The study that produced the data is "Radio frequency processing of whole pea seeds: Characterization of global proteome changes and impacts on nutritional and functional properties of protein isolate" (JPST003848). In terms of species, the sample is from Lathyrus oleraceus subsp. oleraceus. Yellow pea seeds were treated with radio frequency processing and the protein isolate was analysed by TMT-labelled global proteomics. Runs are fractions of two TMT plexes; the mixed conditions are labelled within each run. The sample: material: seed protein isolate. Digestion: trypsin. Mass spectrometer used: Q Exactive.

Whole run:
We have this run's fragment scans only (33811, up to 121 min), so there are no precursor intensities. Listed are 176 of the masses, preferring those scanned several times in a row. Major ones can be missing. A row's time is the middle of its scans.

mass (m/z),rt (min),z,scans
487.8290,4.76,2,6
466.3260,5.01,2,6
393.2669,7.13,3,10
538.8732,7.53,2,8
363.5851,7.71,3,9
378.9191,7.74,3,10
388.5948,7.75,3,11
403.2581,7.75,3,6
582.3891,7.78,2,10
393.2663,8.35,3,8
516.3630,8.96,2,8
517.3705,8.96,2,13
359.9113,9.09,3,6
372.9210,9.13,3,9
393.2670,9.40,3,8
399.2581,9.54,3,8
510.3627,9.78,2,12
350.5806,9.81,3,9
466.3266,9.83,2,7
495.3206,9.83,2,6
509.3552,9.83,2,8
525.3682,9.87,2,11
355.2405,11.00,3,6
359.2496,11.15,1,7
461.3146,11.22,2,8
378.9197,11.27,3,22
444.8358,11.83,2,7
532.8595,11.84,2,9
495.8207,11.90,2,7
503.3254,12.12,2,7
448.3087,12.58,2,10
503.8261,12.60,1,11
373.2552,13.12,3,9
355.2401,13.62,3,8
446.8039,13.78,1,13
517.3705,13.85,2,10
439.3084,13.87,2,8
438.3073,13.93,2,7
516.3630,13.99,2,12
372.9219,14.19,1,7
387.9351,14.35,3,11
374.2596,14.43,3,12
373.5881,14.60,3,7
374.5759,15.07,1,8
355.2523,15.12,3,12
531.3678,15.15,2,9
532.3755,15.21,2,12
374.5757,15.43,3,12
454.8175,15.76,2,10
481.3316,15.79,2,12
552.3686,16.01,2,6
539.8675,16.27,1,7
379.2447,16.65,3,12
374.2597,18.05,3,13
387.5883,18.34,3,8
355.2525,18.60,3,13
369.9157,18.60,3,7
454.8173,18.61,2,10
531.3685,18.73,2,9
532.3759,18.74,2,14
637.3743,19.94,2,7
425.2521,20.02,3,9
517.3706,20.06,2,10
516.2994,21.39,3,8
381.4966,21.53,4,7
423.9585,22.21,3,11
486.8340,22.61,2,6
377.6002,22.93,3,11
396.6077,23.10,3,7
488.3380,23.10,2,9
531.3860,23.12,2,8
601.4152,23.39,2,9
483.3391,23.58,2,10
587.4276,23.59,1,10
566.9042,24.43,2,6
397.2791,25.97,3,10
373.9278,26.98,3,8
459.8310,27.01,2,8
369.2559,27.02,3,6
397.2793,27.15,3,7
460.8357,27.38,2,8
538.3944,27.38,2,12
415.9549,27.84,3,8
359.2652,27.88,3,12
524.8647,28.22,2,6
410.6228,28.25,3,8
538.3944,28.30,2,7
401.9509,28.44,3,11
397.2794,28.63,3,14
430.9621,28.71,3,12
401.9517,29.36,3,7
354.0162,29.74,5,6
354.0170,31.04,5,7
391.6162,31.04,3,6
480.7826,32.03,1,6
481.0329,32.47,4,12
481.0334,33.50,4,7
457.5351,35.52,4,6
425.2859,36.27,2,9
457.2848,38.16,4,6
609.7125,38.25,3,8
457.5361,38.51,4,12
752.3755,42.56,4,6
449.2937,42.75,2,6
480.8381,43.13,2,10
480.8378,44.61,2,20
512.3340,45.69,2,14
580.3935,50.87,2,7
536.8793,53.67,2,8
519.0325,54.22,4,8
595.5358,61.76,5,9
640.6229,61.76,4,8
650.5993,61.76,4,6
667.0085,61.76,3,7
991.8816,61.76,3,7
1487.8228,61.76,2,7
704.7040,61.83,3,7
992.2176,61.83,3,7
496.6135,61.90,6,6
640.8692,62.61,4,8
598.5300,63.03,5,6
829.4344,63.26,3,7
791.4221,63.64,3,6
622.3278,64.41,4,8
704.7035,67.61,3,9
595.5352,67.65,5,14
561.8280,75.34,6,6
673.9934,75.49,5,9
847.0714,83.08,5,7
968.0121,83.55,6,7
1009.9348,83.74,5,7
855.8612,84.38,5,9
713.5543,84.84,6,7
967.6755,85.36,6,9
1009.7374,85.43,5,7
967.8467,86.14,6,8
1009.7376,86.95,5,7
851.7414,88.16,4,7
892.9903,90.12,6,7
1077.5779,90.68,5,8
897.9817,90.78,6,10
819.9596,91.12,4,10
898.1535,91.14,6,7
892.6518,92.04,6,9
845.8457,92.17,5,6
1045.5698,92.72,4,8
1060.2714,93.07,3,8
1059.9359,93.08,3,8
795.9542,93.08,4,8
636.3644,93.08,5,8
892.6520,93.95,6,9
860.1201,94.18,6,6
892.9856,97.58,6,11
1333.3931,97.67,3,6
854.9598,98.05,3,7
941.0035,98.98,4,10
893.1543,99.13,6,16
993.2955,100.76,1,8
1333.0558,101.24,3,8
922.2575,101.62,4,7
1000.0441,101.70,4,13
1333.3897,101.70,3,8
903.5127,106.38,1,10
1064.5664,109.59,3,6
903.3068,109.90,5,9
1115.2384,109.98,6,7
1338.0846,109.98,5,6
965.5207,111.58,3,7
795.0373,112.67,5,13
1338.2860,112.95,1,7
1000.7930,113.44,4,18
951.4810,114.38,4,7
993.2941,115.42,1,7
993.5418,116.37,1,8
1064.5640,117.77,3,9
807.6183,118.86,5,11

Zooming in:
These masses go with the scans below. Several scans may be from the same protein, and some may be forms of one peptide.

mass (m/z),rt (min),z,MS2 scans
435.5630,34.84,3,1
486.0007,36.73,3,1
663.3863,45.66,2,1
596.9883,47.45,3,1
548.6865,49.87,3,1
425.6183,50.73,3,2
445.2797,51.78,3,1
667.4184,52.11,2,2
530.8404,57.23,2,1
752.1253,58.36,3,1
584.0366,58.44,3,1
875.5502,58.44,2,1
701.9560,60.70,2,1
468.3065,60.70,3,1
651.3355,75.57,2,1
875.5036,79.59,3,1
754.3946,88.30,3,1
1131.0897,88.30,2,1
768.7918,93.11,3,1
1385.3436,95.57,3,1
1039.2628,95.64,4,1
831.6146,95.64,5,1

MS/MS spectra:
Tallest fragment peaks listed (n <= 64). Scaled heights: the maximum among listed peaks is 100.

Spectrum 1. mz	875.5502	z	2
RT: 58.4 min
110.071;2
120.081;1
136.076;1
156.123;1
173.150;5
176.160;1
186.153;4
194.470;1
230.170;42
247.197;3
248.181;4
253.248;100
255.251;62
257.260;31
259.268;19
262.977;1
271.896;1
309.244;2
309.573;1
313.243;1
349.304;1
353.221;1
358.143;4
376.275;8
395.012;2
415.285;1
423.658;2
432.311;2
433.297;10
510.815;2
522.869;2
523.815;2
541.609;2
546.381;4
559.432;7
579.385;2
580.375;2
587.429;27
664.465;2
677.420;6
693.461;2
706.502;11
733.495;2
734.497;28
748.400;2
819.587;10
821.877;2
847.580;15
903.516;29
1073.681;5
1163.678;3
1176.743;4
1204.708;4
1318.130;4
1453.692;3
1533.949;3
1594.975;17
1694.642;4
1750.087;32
Peak identities:
120.08  imm. F
230.17  cleaved tag
358.14  int. PEM
376.28  y1
415.29  y2-H2O
433.30  y2
546.38  y3
559.43  a1
587.43  b1
677.42  y4
706.50  a2
734.50  b2
819.59  a3
847.58  b3
903.52  y6
1073.68  b5
1163.68  y8
1204.71  b6
1750.09  p
Sequences that fit: {"(tmt)-K(tmt)FIPEMIGK(tmt)": "confident"}
Source protein: Small ribosomal subunit protein eS1 (KIW84_046421, A0A9D5AY71)

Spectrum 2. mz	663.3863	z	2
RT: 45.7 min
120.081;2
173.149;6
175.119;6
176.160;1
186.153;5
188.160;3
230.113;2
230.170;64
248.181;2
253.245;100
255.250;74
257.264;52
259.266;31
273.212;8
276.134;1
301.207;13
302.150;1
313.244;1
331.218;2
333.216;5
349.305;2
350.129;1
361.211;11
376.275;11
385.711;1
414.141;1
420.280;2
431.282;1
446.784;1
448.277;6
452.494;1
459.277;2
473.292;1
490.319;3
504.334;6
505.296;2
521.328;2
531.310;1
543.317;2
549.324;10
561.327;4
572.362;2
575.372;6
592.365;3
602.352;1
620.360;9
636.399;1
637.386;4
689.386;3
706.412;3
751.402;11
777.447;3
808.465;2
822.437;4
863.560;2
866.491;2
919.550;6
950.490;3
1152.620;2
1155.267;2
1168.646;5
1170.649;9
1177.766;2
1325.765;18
Peak identities:
120.08  imm. F
230.17  cleaved tag
273.21  a1
301.21  b1
376.28  y1
420.28  a2
448.28  b2
504.33  y2
521.33  a3
531.31  b3-H2O
549.32  b3
575.37  y3
592.37  a4
602.35  b4-H2O
620.36  b4
689.39  y4-NH3
706.41  y4
751.40  b5
777.45  y5
822.44  b6
950.49  b7
1325.77  p
Sequences that fit: {"(tmt)-AFTAMAQK(tmt)": "confident"}
Source protein: Expansin-like A2 (KIW84_074091, A0A9D4ZY63)

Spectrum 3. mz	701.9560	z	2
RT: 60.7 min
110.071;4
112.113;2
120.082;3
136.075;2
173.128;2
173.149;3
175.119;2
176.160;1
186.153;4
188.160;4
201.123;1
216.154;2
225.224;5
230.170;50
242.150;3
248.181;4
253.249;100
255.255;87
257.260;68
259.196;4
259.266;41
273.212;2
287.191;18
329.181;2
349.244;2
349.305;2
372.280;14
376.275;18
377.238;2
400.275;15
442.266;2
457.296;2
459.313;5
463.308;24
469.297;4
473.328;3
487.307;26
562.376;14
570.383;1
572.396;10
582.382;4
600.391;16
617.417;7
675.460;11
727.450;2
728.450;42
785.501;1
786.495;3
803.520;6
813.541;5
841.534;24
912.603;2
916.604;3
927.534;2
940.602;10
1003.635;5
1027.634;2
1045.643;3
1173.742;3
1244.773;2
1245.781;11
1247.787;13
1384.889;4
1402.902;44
Peak identities:
230.17  cleaved tag
259.20  a1
287.19  b1
329.18  int. SLQ
372.28  a2
376.28  y1
400.28  b2
442.27  int. LSLQ
459.31  a3
463.31  y2
469.30  b3-H2O
487.31  b3
562.38  y3
572.40  a4
582.38  b4-H2O
600.39  b4
675.46  y4
728.45  b5
785.50  y5-H2O
786.50  y5-NH3
803.52  y5
813.54  a6
841.53  b6
912.60  a7
916.60  y6
940.60  b7
1003.64  y7
1027.63  b8
1402.90  p
Sequences that fit: {"(tmt)-GLSLQLVSK(tmt)": "confident"}
Source protein: Glucose and ribitol dehydrogenase (KIW84_064039, A0A9D5A5M3)

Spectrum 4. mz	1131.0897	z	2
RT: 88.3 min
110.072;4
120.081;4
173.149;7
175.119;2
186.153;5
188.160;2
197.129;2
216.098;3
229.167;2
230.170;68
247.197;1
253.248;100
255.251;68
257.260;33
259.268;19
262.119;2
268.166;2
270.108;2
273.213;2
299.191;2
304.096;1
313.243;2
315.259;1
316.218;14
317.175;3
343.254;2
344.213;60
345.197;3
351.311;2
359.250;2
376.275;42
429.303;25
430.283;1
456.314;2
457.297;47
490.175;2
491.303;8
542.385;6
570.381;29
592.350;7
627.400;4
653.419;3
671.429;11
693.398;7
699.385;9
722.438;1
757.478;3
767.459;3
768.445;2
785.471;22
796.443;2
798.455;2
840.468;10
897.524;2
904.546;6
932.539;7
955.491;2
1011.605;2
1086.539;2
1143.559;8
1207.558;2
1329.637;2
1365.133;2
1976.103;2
Peak identities:
120.08  imm. F
216.10  int. TN
230.17  cleaved tag
262.12  int. NF
304.10  int. GMD
316.22  a1
344.21  b1
359.25  y1-NH3
376.28  y1
429.30  a2
457.30  b2
490.18  int. WGMD
491.30  y2
542.39  a3
570.38  b3
592.35  y3
653.42  b4-H2O
671.43  b4
693.40  y4
757.48  a5
767.46  b5-H2O
768.45  b5-NH3
785.47  b5
840.47  y5
904.55  a6
932.54  b6
955.49  y6
1086.54  y7
1143.56  y8
1329.64  y9
Sequences that fit: {"(tmt)-NLLTNFWGMDFTTDK(tmt)": "confident"}
Source protein: Small ribosomal subunit protein eS1 (KIW84_046421, A0A9D5AY71)

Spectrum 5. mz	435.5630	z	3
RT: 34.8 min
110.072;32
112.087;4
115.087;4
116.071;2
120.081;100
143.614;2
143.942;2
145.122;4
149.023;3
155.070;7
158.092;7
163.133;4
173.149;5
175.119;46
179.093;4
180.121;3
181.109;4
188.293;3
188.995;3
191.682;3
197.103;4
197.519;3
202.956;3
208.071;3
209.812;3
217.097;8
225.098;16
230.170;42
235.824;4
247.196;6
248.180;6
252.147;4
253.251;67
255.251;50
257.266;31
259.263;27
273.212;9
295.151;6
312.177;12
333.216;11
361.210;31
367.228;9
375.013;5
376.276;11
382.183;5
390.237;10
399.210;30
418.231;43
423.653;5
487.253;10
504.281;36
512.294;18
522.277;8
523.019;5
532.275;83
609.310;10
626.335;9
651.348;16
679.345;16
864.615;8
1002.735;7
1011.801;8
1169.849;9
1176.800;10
Peak identities:
110.07  imm. H
112.09  imm. R-NH3
120.08  imm. F
158.09  y1-NH3
175.12  y1
197.10  int. SH-CO
225.10  int. SH
230.17  cleaved tag
295.15  y2-NH3
312.18  y2
333.22  a1
361.21  b1
382.18  y3-NH3
390.24  a2
399.21  y3
418.23  b2
504.28  a3
512.29  y4
532.28  b3
609.31  y5-NH3
626.34  y5
651.35  a4
679.35  b4
Sequences that fit: {"(tmt)-MGNFNLSHR": "confident"}
Source protein: 12-oxophytodienoate reductase 11 (KIW84_025560, A0A9D4YIQ8)

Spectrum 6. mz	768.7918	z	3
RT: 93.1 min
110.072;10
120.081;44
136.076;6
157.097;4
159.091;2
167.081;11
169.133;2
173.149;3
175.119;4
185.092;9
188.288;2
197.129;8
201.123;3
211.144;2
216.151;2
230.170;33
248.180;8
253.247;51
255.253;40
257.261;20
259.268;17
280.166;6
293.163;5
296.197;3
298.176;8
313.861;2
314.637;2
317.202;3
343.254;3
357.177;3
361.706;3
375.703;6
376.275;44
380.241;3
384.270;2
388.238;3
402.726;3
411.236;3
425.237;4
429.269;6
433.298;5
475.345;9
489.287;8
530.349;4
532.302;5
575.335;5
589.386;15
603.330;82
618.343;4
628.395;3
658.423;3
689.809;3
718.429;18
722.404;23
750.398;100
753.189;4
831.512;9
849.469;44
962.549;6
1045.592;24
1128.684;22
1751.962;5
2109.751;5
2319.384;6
Peak identities:
120.08  imm. F
157.10  int. PS-CO
167.08  int. PS-H2O
185.09  int. PS
201.12  int. SI
211.14  int. LP
230.17  cleaved tag
280.17  int. LPS-H2O
298.18  int. LPS
317.20  b1
357.18  int. LEN
376.28  y1
388.24  b2
475.35  y2
489.29  b3
575.34  a4
589.39  y3
603.33  b4
718.43  y4
722.40  a5
750.40  b5
831.51  y5
849.47  b6
962.55  b7
1045.59  b8-H2O
1128.68  y8
Sequences that fit: {"(tmt)-SATNFVLTLPSILENVK(tmt)": "confident"}
Source protein: Argonaute 5 (KIW84_074528, A0A9D4VSM6)

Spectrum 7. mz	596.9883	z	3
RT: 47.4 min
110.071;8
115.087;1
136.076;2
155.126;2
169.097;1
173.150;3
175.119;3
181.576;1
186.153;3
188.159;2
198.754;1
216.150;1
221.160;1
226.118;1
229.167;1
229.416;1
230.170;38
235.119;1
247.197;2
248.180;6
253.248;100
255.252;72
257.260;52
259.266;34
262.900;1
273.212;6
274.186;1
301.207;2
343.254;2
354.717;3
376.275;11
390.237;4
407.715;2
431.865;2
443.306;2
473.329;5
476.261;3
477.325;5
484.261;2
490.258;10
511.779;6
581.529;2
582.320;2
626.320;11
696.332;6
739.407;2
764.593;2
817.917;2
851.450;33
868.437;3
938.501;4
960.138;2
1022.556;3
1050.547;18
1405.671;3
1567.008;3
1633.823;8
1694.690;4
Peak identities:
230.17  cleaved tag
376.28  y1
477.33  y2
490.26  b4^2
582.32  b6^2
626.32  y3
739.41  y4
851.45  b3
938.50  y6
1022.56  a5
1050.55  b5
Sequences that fit: {"[+229.1629]-C[+45.9877]K[+229.1629]DQAIC[+45.9877]TK[+229.1629]": "fairly confident"}
Source protein: Expansin-like A2 (KIW84_074091, A0A9D4ZY63)

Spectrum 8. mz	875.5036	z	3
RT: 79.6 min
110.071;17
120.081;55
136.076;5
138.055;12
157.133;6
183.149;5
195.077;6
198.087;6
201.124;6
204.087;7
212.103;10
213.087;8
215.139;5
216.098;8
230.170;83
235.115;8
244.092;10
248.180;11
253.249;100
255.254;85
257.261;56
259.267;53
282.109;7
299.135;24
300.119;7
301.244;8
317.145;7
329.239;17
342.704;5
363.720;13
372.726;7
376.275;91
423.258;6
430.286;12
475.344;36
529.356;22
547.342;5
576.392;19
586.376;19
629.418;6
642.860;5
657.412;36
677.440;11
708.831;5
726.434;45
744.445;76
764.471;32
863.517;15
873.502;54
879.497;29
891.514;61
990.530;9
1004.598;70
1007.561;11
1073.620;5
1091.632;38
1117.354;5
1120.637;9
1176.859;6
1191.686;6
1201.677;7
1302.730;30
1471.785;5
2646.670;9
Peak identities:
120.08  imm. F
198.09  int. SQ-H2O
201.12  int. TV
215.14  int. TI
216.10  int. SQ
230.17  cleaved tag
244.09  int. QD
299.14  int. SQT-H2O
301.24  a1
317.15  int. SQT
329.24  b1
376.28  y1
430.29  b2
475.34  y2
529.36  b3
576.39  y3
586.38  b4
629.42  a5
657.41  b5
677.44  y4
726.43  b6-H2O
744.45  b6
764.47  y5
863.52  a7
873.50  b7-H2O
879.50  y6
891.51  b7
990.53  y7-NH3
1004.60  b8
1007.56  y7
1073.62  b9-H2O
1091.63  b9
1120.64  y8
1191.69  y9
1201.68  b10-H2O
1302.73  b11-H2O
Sequences that fit: {"(tmt)-VTVGASFLSQTIALQDSTTVK(tmt)": "confident"}
Source protein: Ras- protein rabf1 (KIW84_064916, A0A9D4WBI9)

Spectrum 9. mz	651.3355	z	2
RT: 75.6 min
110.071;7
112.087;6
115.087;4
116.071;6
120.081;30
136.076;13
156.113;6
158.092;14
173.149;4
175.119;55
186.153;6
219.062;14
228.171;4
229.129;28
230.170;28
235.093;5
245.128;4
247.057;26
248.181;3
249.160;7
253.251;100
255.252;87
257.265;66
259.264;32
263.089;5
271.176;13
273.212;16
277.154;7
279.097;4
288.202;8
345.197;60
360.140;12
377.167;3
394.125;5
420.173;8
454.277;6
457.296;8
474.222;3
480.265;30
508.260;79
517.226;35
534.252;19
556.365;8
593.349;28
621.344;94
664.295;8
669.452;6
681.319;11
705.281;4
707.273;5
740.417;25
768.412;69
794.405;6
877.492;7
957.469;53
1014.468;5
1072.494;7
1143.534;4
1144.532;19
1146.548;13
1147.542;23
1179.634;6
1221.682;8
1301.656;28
Peak identities:
112.09  imm. R-NH3
120.08  imm. F
136.08  imm. Y
158.09  y1-NH3
175.12  y1
219.06  int. PC[+45.9877]-CO
230.17  cleaved tag
235.09  int. C[+45.9877]L-CO
245.13  int. FP
247.06  int. PC[+45.9877]
249.16  int. YL-CO
263.09  int. C[+45.9877]L
271.18  y2-NH3
277.15  int. YL
288.20  y2
345.20  b1
360.14  int. PC[+45.9877]L
394.13  int. FPC[+45.9877]
420.17  y3-NH3
480.27  a2
508.26  b2
517.23  y4-NH3
534.25  y4
593.35  a3
621.34  b3
664.30  y5-NH3
681.32  y5
740.42  a4
768.41  b4
794.41  y6
957.47  y7
1014.47  b6
1301.66  p
Sequences that fit: {"[+229.1629]-DYLFPC[+45.9877]LR": "fairly confident"}
Source protein: argininosuccinate synthase (KIW84_054050, A0A9D4WWL8)

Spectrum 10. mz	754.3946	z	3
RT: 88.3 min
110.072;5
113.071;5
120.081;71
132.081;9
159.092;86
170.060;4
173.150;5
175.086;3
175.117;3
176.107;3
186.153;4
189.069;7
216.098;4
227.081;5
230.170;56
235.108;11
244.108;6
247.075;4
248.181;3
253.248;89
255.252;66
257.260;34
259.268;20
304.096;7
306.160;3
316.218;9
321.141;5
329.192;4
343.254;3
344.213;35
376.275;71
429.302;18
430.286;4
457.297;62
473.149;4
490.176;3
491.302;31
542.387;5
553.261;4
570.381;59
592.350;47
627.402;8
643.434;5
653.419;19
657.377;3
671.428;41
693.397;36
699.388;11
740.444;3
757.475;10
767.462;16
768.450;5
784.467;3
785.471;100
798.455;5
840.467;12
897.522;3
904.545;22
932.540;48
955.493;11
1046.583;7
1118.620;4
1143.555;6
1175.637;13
The same neutral mass as scan 4, in a different charge state and at about the same time. Shared peaks include scan 4's b6, y1, y2, y3, y4, y5, y6 and y8.
Peak identities:
120.08  imm. F
159.09  imm. W
189.07  int. GM
216.10  int. TN
230.17  cleaved tag
244.11  int. WG
247.08  int. MD
304.10  int. GMD
316.22  a1
344.21  b1
376.28  y1
429.30  a2
457.30  b2
490.18  int. WGMD
491.30  y2
542.39  a3
570.38  b3
592.35  y3
643.43  a4
653.42  b4-H2O
671.43  b4
693.40  y4
757.48  a5
767.46  b5-H2O
768.45  b5-NH3
785.47  b5
840.47  y5
904.55  a6
932.54  b6
955.49  y6
1118.62  b7
1143.56  y8
1175.64  b8
Sequences that fit: {"(tmt)-NLLTNFWGMDFTTDK(tmt)": "confident"}
Source protein: Small ribosomal subunit protein eS1 (KIW84_046421, A0A9D5AY71)

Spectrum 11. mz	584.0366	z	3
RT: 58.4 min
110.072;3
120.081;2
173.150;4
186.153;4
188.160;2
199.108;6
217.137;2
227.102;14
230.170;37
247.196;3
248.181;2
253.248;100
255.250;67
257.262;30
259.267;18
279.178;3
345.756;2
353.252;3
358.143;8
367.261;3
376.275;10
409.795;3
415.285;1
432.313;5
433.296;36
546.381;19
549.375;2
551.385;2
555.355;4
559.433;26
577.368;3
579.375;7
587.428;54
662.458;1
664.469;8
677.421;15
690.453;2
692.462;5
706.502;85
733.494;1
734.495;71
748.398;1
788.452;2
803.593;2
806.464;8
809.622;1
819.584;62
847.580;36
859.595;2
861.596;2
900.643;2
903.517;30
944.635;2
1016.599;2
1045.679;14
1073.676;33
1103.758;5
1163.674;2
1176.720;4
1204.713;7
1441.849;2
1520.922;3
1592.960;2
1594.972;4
Same neutral mass as scan 1, at another charge and at about the same time. The peaks in common include that scan's b5, b6, y1, y2, y3, y4, y6 and y8.
Peak identities:
120.08  imm. F
199.11  int. PE-CO
227.10  int. PE
230.17  cleaved tag
358.14  int. PEM
376.28  y1
415.29  b3-H2O^2
433.30  y2
546.38  y3
559.43  a1
587.43  b1
677.42  y4
706.50  a2
734.50  b2
788.45  y5-H2O
806.46  y5
819.58  a3
847.58  b3
903.52  y6
944.64  b4
1016.60  y7
1045.68  a5
1073.68  b5
1163.67  y8
1176.72  a6
1204.71  b6
Sequences that fit: {"(tmt)-K(tmt)FIPEMIGK(tmt)": "confident"}
Source protein: Small ribosomal subunit protein eS1 (KIW84_046421, A0A9D5AY71)

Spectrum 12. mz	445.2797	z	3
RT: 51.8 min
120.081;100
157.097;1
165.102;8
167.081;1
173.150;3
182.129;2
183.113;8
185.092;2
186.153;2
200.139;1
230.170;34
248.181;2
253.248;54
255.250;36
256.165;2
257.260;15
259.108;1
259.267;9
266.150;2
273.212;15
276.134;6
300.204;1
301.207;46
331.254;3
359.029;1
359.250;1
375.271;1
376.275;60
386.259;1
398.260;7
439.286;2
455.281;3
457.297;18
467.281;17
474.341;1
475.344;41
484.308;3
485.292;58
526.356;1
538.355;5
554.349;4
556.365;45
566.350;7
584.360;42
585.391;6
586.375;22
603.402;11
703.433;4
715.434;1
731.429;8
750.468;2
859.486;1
Peak identities:
120.08  imm. F
157.10  int. PS-CO
167.08  int. PS-H2O
185.09  int. PS
230.17  cleaved tag
273.21  a1
276.13  int. FQ
301.21  b1
359.25  y1-NH3
376.28  y1
398.26  b2
457.30  a3
467.28  b3-H2O
475.34  y2
485.29  b3
556.37  a4
566.35  b4-H2O
584.36  b4
585.39  y3-H2O
586.38  y3-NH3
603.40  y3
703.43  a5
731.43  b5
750.47  y4
859.49  b6
Sequences that fit: {"(tmt)-APSVFQVK(tmt)": "confident"}
Source protein: Small ribosomal subunit protein eS1 (KIW84_046421, A0A9D5AY71)

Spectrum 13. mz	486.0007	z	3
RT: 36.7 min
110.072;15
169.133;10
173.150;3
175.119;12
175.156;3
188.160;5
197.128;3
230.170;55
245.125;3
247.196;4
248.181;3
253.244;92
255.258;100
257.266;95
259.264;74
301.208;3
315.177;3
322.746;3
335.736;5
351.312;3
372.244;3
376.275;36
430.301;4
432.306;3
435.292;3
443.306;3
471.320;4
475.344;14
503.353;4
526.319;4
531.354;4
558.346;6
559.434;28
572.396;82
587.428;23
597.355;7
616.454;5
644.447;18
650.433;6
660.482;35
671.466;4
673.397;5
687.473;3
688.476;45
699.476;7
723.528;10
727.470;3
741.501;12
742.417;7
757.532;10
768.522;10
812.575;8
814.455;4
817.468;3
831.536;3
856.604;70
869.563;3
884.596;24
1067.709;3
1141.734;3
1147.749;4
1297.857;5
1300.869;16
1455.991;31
Peak identities:
230.17  cleaved tag
335.74  b2-H2O^2
376.28  y1
475.34  y2
559.43  a1
572.40  y3
587.43  b1
660.48  a2
671.47  y4
688.48  b2
757.53  a3
768.52  y5
856.60  a4
869.56  y6
884.60  b4
1455.99  p
Sequences that fit: {"(tmt)-K(tmt)TPVPVK(tmt)": "confident"}
Source protein: C2H2-type domain-containing protein (KIW84_031431, A0A9D4XVA7)

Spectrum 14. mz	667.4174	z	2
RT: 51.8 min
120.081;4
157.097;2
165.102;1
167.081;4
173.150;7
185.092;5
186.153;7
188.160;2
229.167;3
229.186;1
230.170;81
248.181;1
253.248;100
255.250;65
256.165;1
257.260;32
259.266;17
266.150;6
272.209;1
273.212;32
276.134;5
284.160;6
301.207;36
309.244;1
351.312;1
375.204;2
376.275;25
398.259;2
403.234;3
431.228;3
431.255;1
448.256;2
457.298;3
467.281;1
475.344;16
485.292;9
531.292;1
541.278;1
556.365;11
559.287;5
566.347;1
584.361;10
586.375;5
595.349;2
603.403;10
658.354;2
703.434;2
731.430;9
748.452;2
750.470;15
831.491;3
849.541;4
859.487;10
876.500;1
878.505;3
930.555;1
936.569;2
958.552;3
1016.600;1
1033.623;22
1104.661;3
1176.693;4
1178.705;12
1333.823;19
Same neutral mass as scan 12, in a different charge state and at about the same time. Recurring here: scan 12's b3, b4, b5, b6, y1, y2, y3 and y4.
Peak identities:
120.08  imm. F
230.17  cleaved tag
266.15  int. PSV-H2O
273.21  a1
284.16  int. PSV
301.21  b1
375.20  int. VFQ
376.28  y1
398.26  b2
431.23  int. PSVF
457.30  a3
467.28  b3-H2O
475.34  y2
485.29  b3
556.37  a4
559.29  int. PSVFQ
566.35  b4-H2O
584.36  b4
586.38  y3-NH3
603.40  y3
658.35  int. PSVFQV
703.43  a5
731.43  b5
750.47  y4
831.49  a6
849.54  y5
859.49  b6
930.56  a7
936.57  y6
958.55  b7
1016.60  y7-NH3
1033.62  y7
1333.82  p
Sequences that fit: {"(tmt)-APSVFQVK(tmt)": "confident"}
Source protein: Small ribosomal subunit protein eS1 (KIW84_046421, A0A9D5AY71)

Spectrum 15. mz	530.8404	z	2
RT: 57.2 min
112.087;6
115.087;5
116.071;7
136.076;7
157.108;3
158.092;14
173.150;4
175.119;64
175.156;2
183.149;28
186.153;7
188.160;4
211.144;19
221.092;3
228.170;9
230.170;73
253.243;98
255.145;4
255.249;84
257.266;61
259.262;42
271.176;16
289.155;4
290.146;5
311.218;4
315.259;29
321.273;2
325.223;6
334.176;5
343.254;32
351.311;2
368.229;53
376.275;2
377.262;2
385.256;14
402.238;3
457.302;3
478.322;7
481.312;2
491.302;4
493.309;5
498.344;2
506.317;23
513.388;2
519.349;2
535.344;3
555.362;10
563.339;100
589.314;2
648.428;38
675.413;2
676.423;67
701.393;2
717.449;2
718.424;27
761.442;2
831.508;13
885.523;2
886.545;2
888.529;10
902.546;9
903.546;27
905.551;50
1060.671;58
Peak identities:
112.09  imm. R-NH3
136.08  imm. Y
157.11  y1-H2O
158.09  y1-NH3
175.12  y1
230.17  cleaved tag
271.18  y2-NH3
315.26  a1
334.18  int. YGL
343.25  b1
368.23  y3-NH3
385.26  y3
478.32  a2
481.31  y4-NH3
498.34  y4
506.32  b2
535.34  a3
555.36  y5
563.34  b3
648.43  a4
676.42  b4
701.39  y6-NH3
718.42  y6
1060.67  p
Sequences that fit: {"(tmt)-LYGLPLR": "confident"}
Source protein: argininosuccinate synthase (KIW84_054050, A0A9D4WWL8)

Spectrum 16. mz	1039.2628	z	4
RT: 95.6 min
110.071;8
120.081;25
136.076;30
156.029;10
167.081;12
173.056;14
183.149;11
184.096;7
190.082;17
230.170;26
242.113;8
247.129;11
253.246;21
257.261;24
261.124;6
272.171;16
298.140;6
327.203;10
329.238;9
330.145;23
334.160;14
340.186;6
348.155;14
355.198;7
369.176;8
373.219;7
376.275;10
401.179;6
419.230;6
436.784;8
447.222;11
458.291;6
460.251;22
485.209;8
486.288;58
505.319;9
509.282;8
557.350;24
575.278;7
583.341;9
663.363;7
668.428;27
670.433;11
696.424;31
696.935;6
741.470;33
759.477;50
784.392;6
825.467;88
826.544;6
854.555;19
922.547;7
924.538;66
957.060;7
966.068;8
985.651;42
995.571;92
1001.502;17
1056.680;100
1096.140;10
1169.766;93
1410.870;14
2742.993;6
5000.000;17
Peak identities:
110.07  imm. H
120.08  imm. F
136.08  imm. Y
173.06  y2-NH3
190.08  y2
230.17  cleaved tag
327.20  int. GAVV
330.15  int. PSY-H2O
340.19  int. PIE
348.16  int. PSY
355.20  int. VAPS
401.18  int. ASNQ
419.23  int. FLAS
447.22  int. PSYV
458.29  a3
486.29  b3
583.34  b4
668.43  a5
696.42  b5
784.39  y9
825.47  b6
924.54  b7
995.57  b8
Sequences that fit: {"[+229.1629]-AGQPIEVAPSYVFLASNQC[+45.9877]SSYFTGQVLHPNGGAVVNG": "tentative"}
Source protein: Glucose and ribitol dehydrogenase (KIW84_064039, A0A9D5A5M3), if the peptide is right

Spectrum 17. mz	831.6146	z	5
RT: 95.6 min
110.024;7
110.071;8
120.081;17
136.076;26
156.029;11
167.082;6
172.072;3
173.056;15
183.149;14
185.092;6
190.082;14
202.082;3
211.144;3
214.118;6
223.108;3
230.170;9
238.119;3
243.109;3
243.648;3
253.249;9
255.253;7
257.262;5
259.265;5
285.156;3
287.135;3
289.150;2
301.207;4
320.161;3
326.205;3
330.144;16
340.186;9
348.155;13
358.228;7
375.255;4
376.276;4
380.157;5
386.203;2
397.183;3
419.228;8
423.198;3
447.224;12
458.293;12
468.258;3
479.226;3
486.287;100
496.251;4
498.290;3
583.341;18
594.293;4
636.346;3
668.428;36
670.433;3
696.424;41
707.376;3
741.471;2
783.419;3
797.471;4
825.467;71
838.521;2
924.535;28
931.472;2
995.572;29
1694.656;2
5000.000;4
Peak identities:
110.07  imm. H
120.08  imm. F
136.08  imm. Y
167.08  int. PS-H2O
172.07  y2-H2O
173.06  y2-NH3
183.15  int. PI-CO
185.09  int. PS
190.08  y2
202.08  int. SN
211.14  int. PI
214.12  int. VN
230.17  cleaved tag
243.11  int. NQ
285.16  int. GQV
287.14  int. TGQ
289.15  y3
301.21  b1
330.14  int. PSY-H2O
340.19  int. PIE
348.16  int. PSY
358.23  b2
386.20  int. LASN
397.18  int. PNGGA
419.23  int. FLAS
447.22  int. PSYV
458.29  a3
486.29  b3
496.25  int. PNGGAV
583.34  b4
594.29  int. PSYVF
668.43  a5
696.42  b5
707.38  int. PSYVFL
797.47  a6
825.47  b6
924.54  b7
995.57  b8
Sequences that fit: {"[+229.1629]-AGQPIEVAPSYVFLASNQC[+45.9877]SSYFTGQVLHPNGGAVVNG": "fairly confident"}
Source protein: Glucose and ribitol dehydrogenase (KIW84_064039, A0A9D5A5M3)

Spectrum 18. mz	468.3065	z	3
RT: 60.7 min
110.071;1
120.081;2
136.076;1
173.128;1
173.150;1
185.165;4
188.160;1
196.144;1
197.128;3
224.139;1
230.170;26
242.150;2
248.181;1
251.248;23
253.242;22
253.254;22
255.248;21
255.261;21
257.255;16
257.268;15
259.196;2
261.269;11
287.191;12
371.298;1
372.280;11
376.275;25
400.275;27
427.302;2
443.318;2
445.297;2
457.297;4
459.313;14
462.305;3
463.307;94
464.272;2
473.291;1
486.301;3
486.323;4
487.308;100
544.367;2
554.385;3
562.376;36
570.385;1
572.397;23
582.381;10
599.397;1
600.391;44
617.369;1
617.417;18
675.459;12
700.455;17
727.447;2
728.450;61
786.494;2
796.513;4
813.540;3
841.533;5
The same neutral mass as scan 3, in a different charge state and at about the same time. Shared peaks include scan 3's b3, b4, b5, b6, y1, y2, y3 and y4.
Peak identities:
230.17  cleaved tag
242.15  int. LQ
259.20  a1
287.19  b1
372.28  a2
376.28  y1
400.28  b2
445.30  y2-H2O
459.31  a3
462.31  p-H2O^3
463.31  y2
487.31  b3
544.37  y3-H2O
562.38  y3
572.40  a4
582.38  b4-H2O
600.39  b4
675.46  y4
700.46  a5
728.45  b5
786.49  y5-NH3
813.54  a6
841.53  b6
Sequences that fit: {"(tmt)-GLSLQLVSK(tmt)": "confident"}
Source protein: Glucose and ribitol dehydrogenase (KIW84_064039, A0A9D5A5M3)

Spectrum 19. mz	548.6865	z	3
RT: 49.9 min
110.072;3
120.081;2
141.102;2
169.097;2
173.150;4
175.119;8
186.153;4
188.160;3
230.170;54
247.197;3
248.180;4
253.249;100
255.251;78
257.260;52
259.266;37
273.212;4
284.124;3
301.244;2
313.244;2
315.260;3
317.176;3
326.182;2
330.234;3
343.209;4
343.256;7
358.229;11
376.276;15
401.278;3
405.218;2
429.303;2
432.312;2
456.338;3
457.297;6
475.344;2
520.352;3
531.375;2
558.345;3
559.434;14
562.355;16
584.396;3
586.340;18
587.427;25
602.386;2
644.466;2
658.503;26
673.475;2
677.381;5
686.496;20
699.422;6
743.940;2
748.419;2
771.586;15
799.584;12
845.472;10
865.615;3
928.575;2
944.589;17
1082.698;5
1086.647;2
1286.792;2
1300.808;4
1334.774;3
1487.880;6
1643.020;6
Peak identities:
230.17  cleaved tag
284.12  int. PAD
376.28  y1
559.43  a1
562.36  y2
587.43  b1
658.50  a2
677.38  y3
686.50  b2
748.42  y4
771.59  a3
799.58  b3
845.47  y5
1082.70  b6
Sequences that fit: {"(tmt)-K(tmt)VLPADWK(tmt)": "confident"}
Source protein: Expansin-like A2 (KIW84_074091, A0A9D4ZY63)
Likely co-fragmented peptide: (tmt)-QVEIPFK(tmt)PAR [z=3] - y1 175.12, y3 343.21, b2 457.30, b3 586.34, b4 699.42, y6 944.59, b7 1300.81

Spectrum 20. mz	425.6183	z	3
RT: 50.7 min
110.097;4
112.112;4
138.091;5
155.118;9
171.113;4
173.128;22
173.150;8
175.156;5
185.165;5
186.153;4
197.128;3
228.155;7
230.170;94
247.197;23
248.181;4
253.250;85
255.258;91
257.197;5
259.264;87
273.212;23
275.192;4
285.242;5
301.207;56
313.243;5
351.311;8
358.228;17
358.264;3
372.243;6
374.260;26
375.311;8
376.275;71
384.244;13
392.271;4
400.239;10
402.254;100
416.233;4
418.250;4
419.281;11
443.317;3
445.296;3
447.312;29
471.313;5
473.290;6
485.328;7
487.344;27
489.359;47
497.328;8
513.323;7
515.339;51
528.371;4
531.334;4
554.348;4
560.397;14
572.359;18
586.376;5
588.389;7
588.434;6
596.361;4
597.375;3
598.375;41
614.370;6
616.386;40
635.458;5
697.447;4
Peak identities:
230.17  cleaved tag
273.21  a1
301.21  b1
358.26  y1-H2O
372.24  y5-NH3^2
374.26  a2
376.28  y1
384.24  b2-H2O
402.25  b2
447.31  y2
487.34  a3
497.33  b3-H2O
515.34  b3
560.40  y3
697.45  b5-H2O
Sequences that fit: {"(tmt)-ATLVTLAK(tmt)": "fairly confident", "(tmt)-ATLTVLAK(tmt)": "doubtful"}
Two adjacent residues could be the other way round.
Source protein: DUF4371 domain-containing protein (KIW84_053199, A0A9D5AGG0)

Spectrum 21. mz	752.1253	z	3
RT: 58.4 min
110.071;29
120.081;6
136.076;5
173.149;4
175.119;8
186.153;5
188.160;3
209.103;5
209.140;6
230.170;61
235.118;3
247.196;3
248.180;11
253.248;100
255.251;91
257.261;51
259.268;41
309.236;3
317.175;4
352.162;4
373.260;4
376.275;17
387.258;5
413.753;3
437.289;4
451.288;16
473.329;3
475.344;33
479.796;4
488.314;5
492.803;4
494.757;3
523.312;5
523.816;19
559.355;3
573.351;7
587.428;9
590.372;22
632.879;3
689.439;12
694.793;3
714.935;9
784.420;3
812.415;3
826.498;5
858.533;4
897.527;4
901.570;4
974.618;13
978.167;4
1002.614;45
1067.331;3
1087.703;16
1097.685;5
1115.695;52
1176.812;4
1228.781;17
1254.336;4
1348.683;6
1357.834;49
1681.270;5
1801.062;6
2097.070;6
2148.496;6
Peak identities:
110.07  imm. H
230.17  cleaved tag
352.16  int. HVD
376.28  y1
387.26  b2^2
413.75  y5^2
451.29  b3^2
475.34  y2
492.80  b4-H2O^2
573.35  y3-NH3
587.43  b1
590.37  y3
689.44  y4
714.94  b8^2
826.50  y5
901.57  b3
974.62  a4
1002.61  b4
1087.70  a5
1097.69  b5-H2O
1115.70  b5
1228.78  b6
1357.83  b7
Sequences that fit: {"(tmt)-K(tmt)WQTLIEAHVDVK(tmt)": "confident"}
Source protein: Small ribosomal subunit protein eS1 (KIW84_046421, A0A9D5AY71)

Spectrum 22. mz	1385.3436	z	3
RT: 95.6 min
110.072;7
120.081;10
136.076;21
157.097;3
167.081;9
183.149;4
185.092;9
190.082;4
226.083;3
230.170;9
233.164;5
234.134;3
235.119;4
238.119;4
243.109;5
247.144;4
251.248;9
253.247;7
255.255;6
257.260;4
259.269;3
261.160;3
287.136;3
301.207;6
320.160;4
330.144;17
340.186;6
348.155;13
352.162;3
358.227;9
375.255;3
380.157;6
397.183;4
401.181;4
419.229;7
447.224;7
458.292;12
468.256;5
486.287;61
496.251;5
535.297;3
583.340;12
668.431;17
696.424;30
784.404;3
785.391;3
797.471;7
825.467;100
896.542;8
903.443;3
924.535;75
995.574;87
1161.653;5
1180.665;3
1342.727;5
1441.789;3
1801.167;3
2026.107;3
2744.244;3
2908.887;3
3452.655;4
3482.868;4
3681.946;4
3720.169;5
The same neutral mass as scan 17, in a different charge state and at about the same time. Recurring here: that scan's b2, b3, b4, b5, b6, b7, b8 and y2.
Peak identities:
110.07  imm. H
120.08  imm. F
136.08  imm. Y
157.10  int. PS-CO
167.08  int. PS-H2O
185.09  int. PS
190.08  y2
230.17  cleaved tag
233.16  int. FL-CO
235.12  int. HP
243.11  int. NQ
247.14  int. VF
261.16  int. FL
287.14  int. TGQ
301.21  b1
330.14  int. PSY-H2O
340.19  int. PIE
348.16  int. PSY
358.23  b2
397.18  int. PNGGA
401.18  int. ASNQ
419.23  int. FLAS
447.22  int. PSYV
458.29  a3
486.29  b3
496.25  int. PNGGAV
583.34  b4
668.43  a5
696.42  b5
797.47  a6
825.47  b6
896.54  a7
924.54  b7
995.57  b8
1161.65  b10-H2O
1342.73  b11
1441.79  b12
Sequences that fit: {"[+229.1629]-AGQPIEVAPSYVFLASNQC[+45.9877]SSYFTGQVLHPNGGAVVNG": "fairly confident"}
Source protein: Glucose and ribitol dehydrogenase (KIW84_064039, A0A9D5A5M3)

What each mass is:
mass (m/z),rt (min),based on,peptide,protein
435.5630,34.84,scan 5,(tmt)-MGNFNLSHR,12-oxophytodienoate reductase 11 (A0A9D4YIQ8)
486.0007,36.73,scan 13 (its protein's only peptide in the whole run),(tmt)-K(tmt)TPVPVK(tmt),C2H2-type domain-containing protein (A0A9D4XVA7) (rests on one peptide)
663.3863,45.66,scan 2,(tmt)-AFTAMAQK(tmt),Expansin-like A2 (A0A9D4ZY63)
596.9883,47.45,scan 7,[+229.1629]-C[+45.9877]K[+229.1629]DQAIC[+45.9877]TK[+229.1629],Expansin-like A2 (A0A9D4ZY63)
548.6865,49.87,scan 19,(tmt)-K(tmt)VLPADWK(tmt),Expansin-like A2 (A0A9D4ZY63)
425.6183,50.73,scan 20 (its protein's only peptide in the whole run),(tmt)-ATLVTLAK(tmt),DUF4371 domain-containing protein (A0A9D5AGG0) (rests on one peptide)
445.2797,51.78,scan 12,(tmt)-APSVFQVK(tmt),Small ribosomal subunit protein eS1 (A0A9D5AY71)
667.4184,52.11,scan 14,(tmt)-APSVFQVK(tmt),Small ribosomal subunit protein eS1 (A0A9D5AY71)
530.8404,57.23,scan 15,(tmt)-LYGLPLR,argininosuccinate synthase (A0A9D4WWL8)
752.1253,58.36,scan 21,(tmt)-K(tmt)WQTLIEAHVDVK(tmt),Small ribosomal subunit protein eS1 (A0A9D5AY71)
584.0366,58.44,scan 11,(tmt)-K(tmt)FIPEMIGK(tmt),Small ribosomal subunit protein eS1 (A0A9D5AY71)
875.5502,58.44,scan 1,(tmt)-K(tmt)FIPEMIGK(tmt),Small ribosomal subunit protein eS1 (A0A9D5AY71)
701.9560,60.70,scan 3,(tmt)-GLSLQLVSK(tmt),Glucose and ribitol dehydrogenase (A0A9D5A5M3)
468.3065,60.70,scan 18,(tmt)-GLSLQLVSK(tmt),Glucose and ribitol dehydrogenase (A0A9D5A5M3)
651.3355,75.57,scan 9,[+229.1629]-DYLFPC[+45.9877]LR,argininosuccinate synthase (A0A9D4WWL8)
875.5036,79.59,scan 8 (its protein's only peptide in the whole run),(tmt)-VTVGASFLSQTIALQDSTTVK(tmt),Ras- protein rabf1 (A0A9D4WBI9) (rests on one peptide)
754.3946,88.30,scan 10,(tmt)-NLLTNFWGMDFTTDK(tmt),Small ribosomal subunit protein eS1 (A0A9D5AY71)
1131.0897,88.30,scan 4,(tmt)-NLLTNFWGMDFTTDK(tmt),Small ribosomal subunit protein eS1 (A0A9D5AY71)
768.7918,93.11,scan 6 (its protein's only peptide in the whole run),(tmt)-SATNFVLTLPSILENVK(tmt),Argonaute 5 (A0A9D4VSM6) (rests on one peptide)
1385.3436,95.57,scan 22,[+229.1629]-AGQPIEVAPSYVFLASNQC[+45.9877]SSYFTGQVLHPNGGAVVNG,Glucose and ribitol dehydrogenase (A0A9D5A5M3)
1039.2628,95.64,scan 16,[+229.1629]-AGQPIEVAPSYVFLASNQC[+45.9877]SSYFTGQVLHPNGGAVVNG (uncertain),"Glucose and ribitol dehydrogenase (A0A9D5A5M3), if the peptide is right"
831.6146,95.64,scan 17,[+229.1629]-AGQPIEVAPSYVFLASNQC[+45.9877]SSYFTGQVLHPNGGAVVNG,Glucose and ribitol dehydrogenase (A0A9D5A5M3)

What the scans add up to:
- Scans 1, 4, 10, 11, 12, 14 and 21: 4 peptides of Small ribosomal subunit protein eS1 (KIW84_046421, A0A9D5AY71). These scans cover residues 71-78, 132-146, 153-165 and 224-232 of its 298 residues.
- Scans 2, 7 and 19: 3 peptides of Expansin-like A2 (KIW84_074091, A0A9D4ZY63). These scans cover residues 84-92, 116-123 and 231-238 of its 265 residues.
- Scans 3, 17, 18 and 22: 2 peptides of Glucose and ribitol dehydrogenase (KIW84_064039, A0A9D5A5M3). These scans cover residues 314-322 and 360-397 of its 397 residues. Scan 16 may belong here too.
- Scans 9 and 15: 2 peptides of argininosuccinate synthase (KIW84_054050, A0A9D4WWL8). These scans cover residues 151-158 and 465-471 of its 480 residues.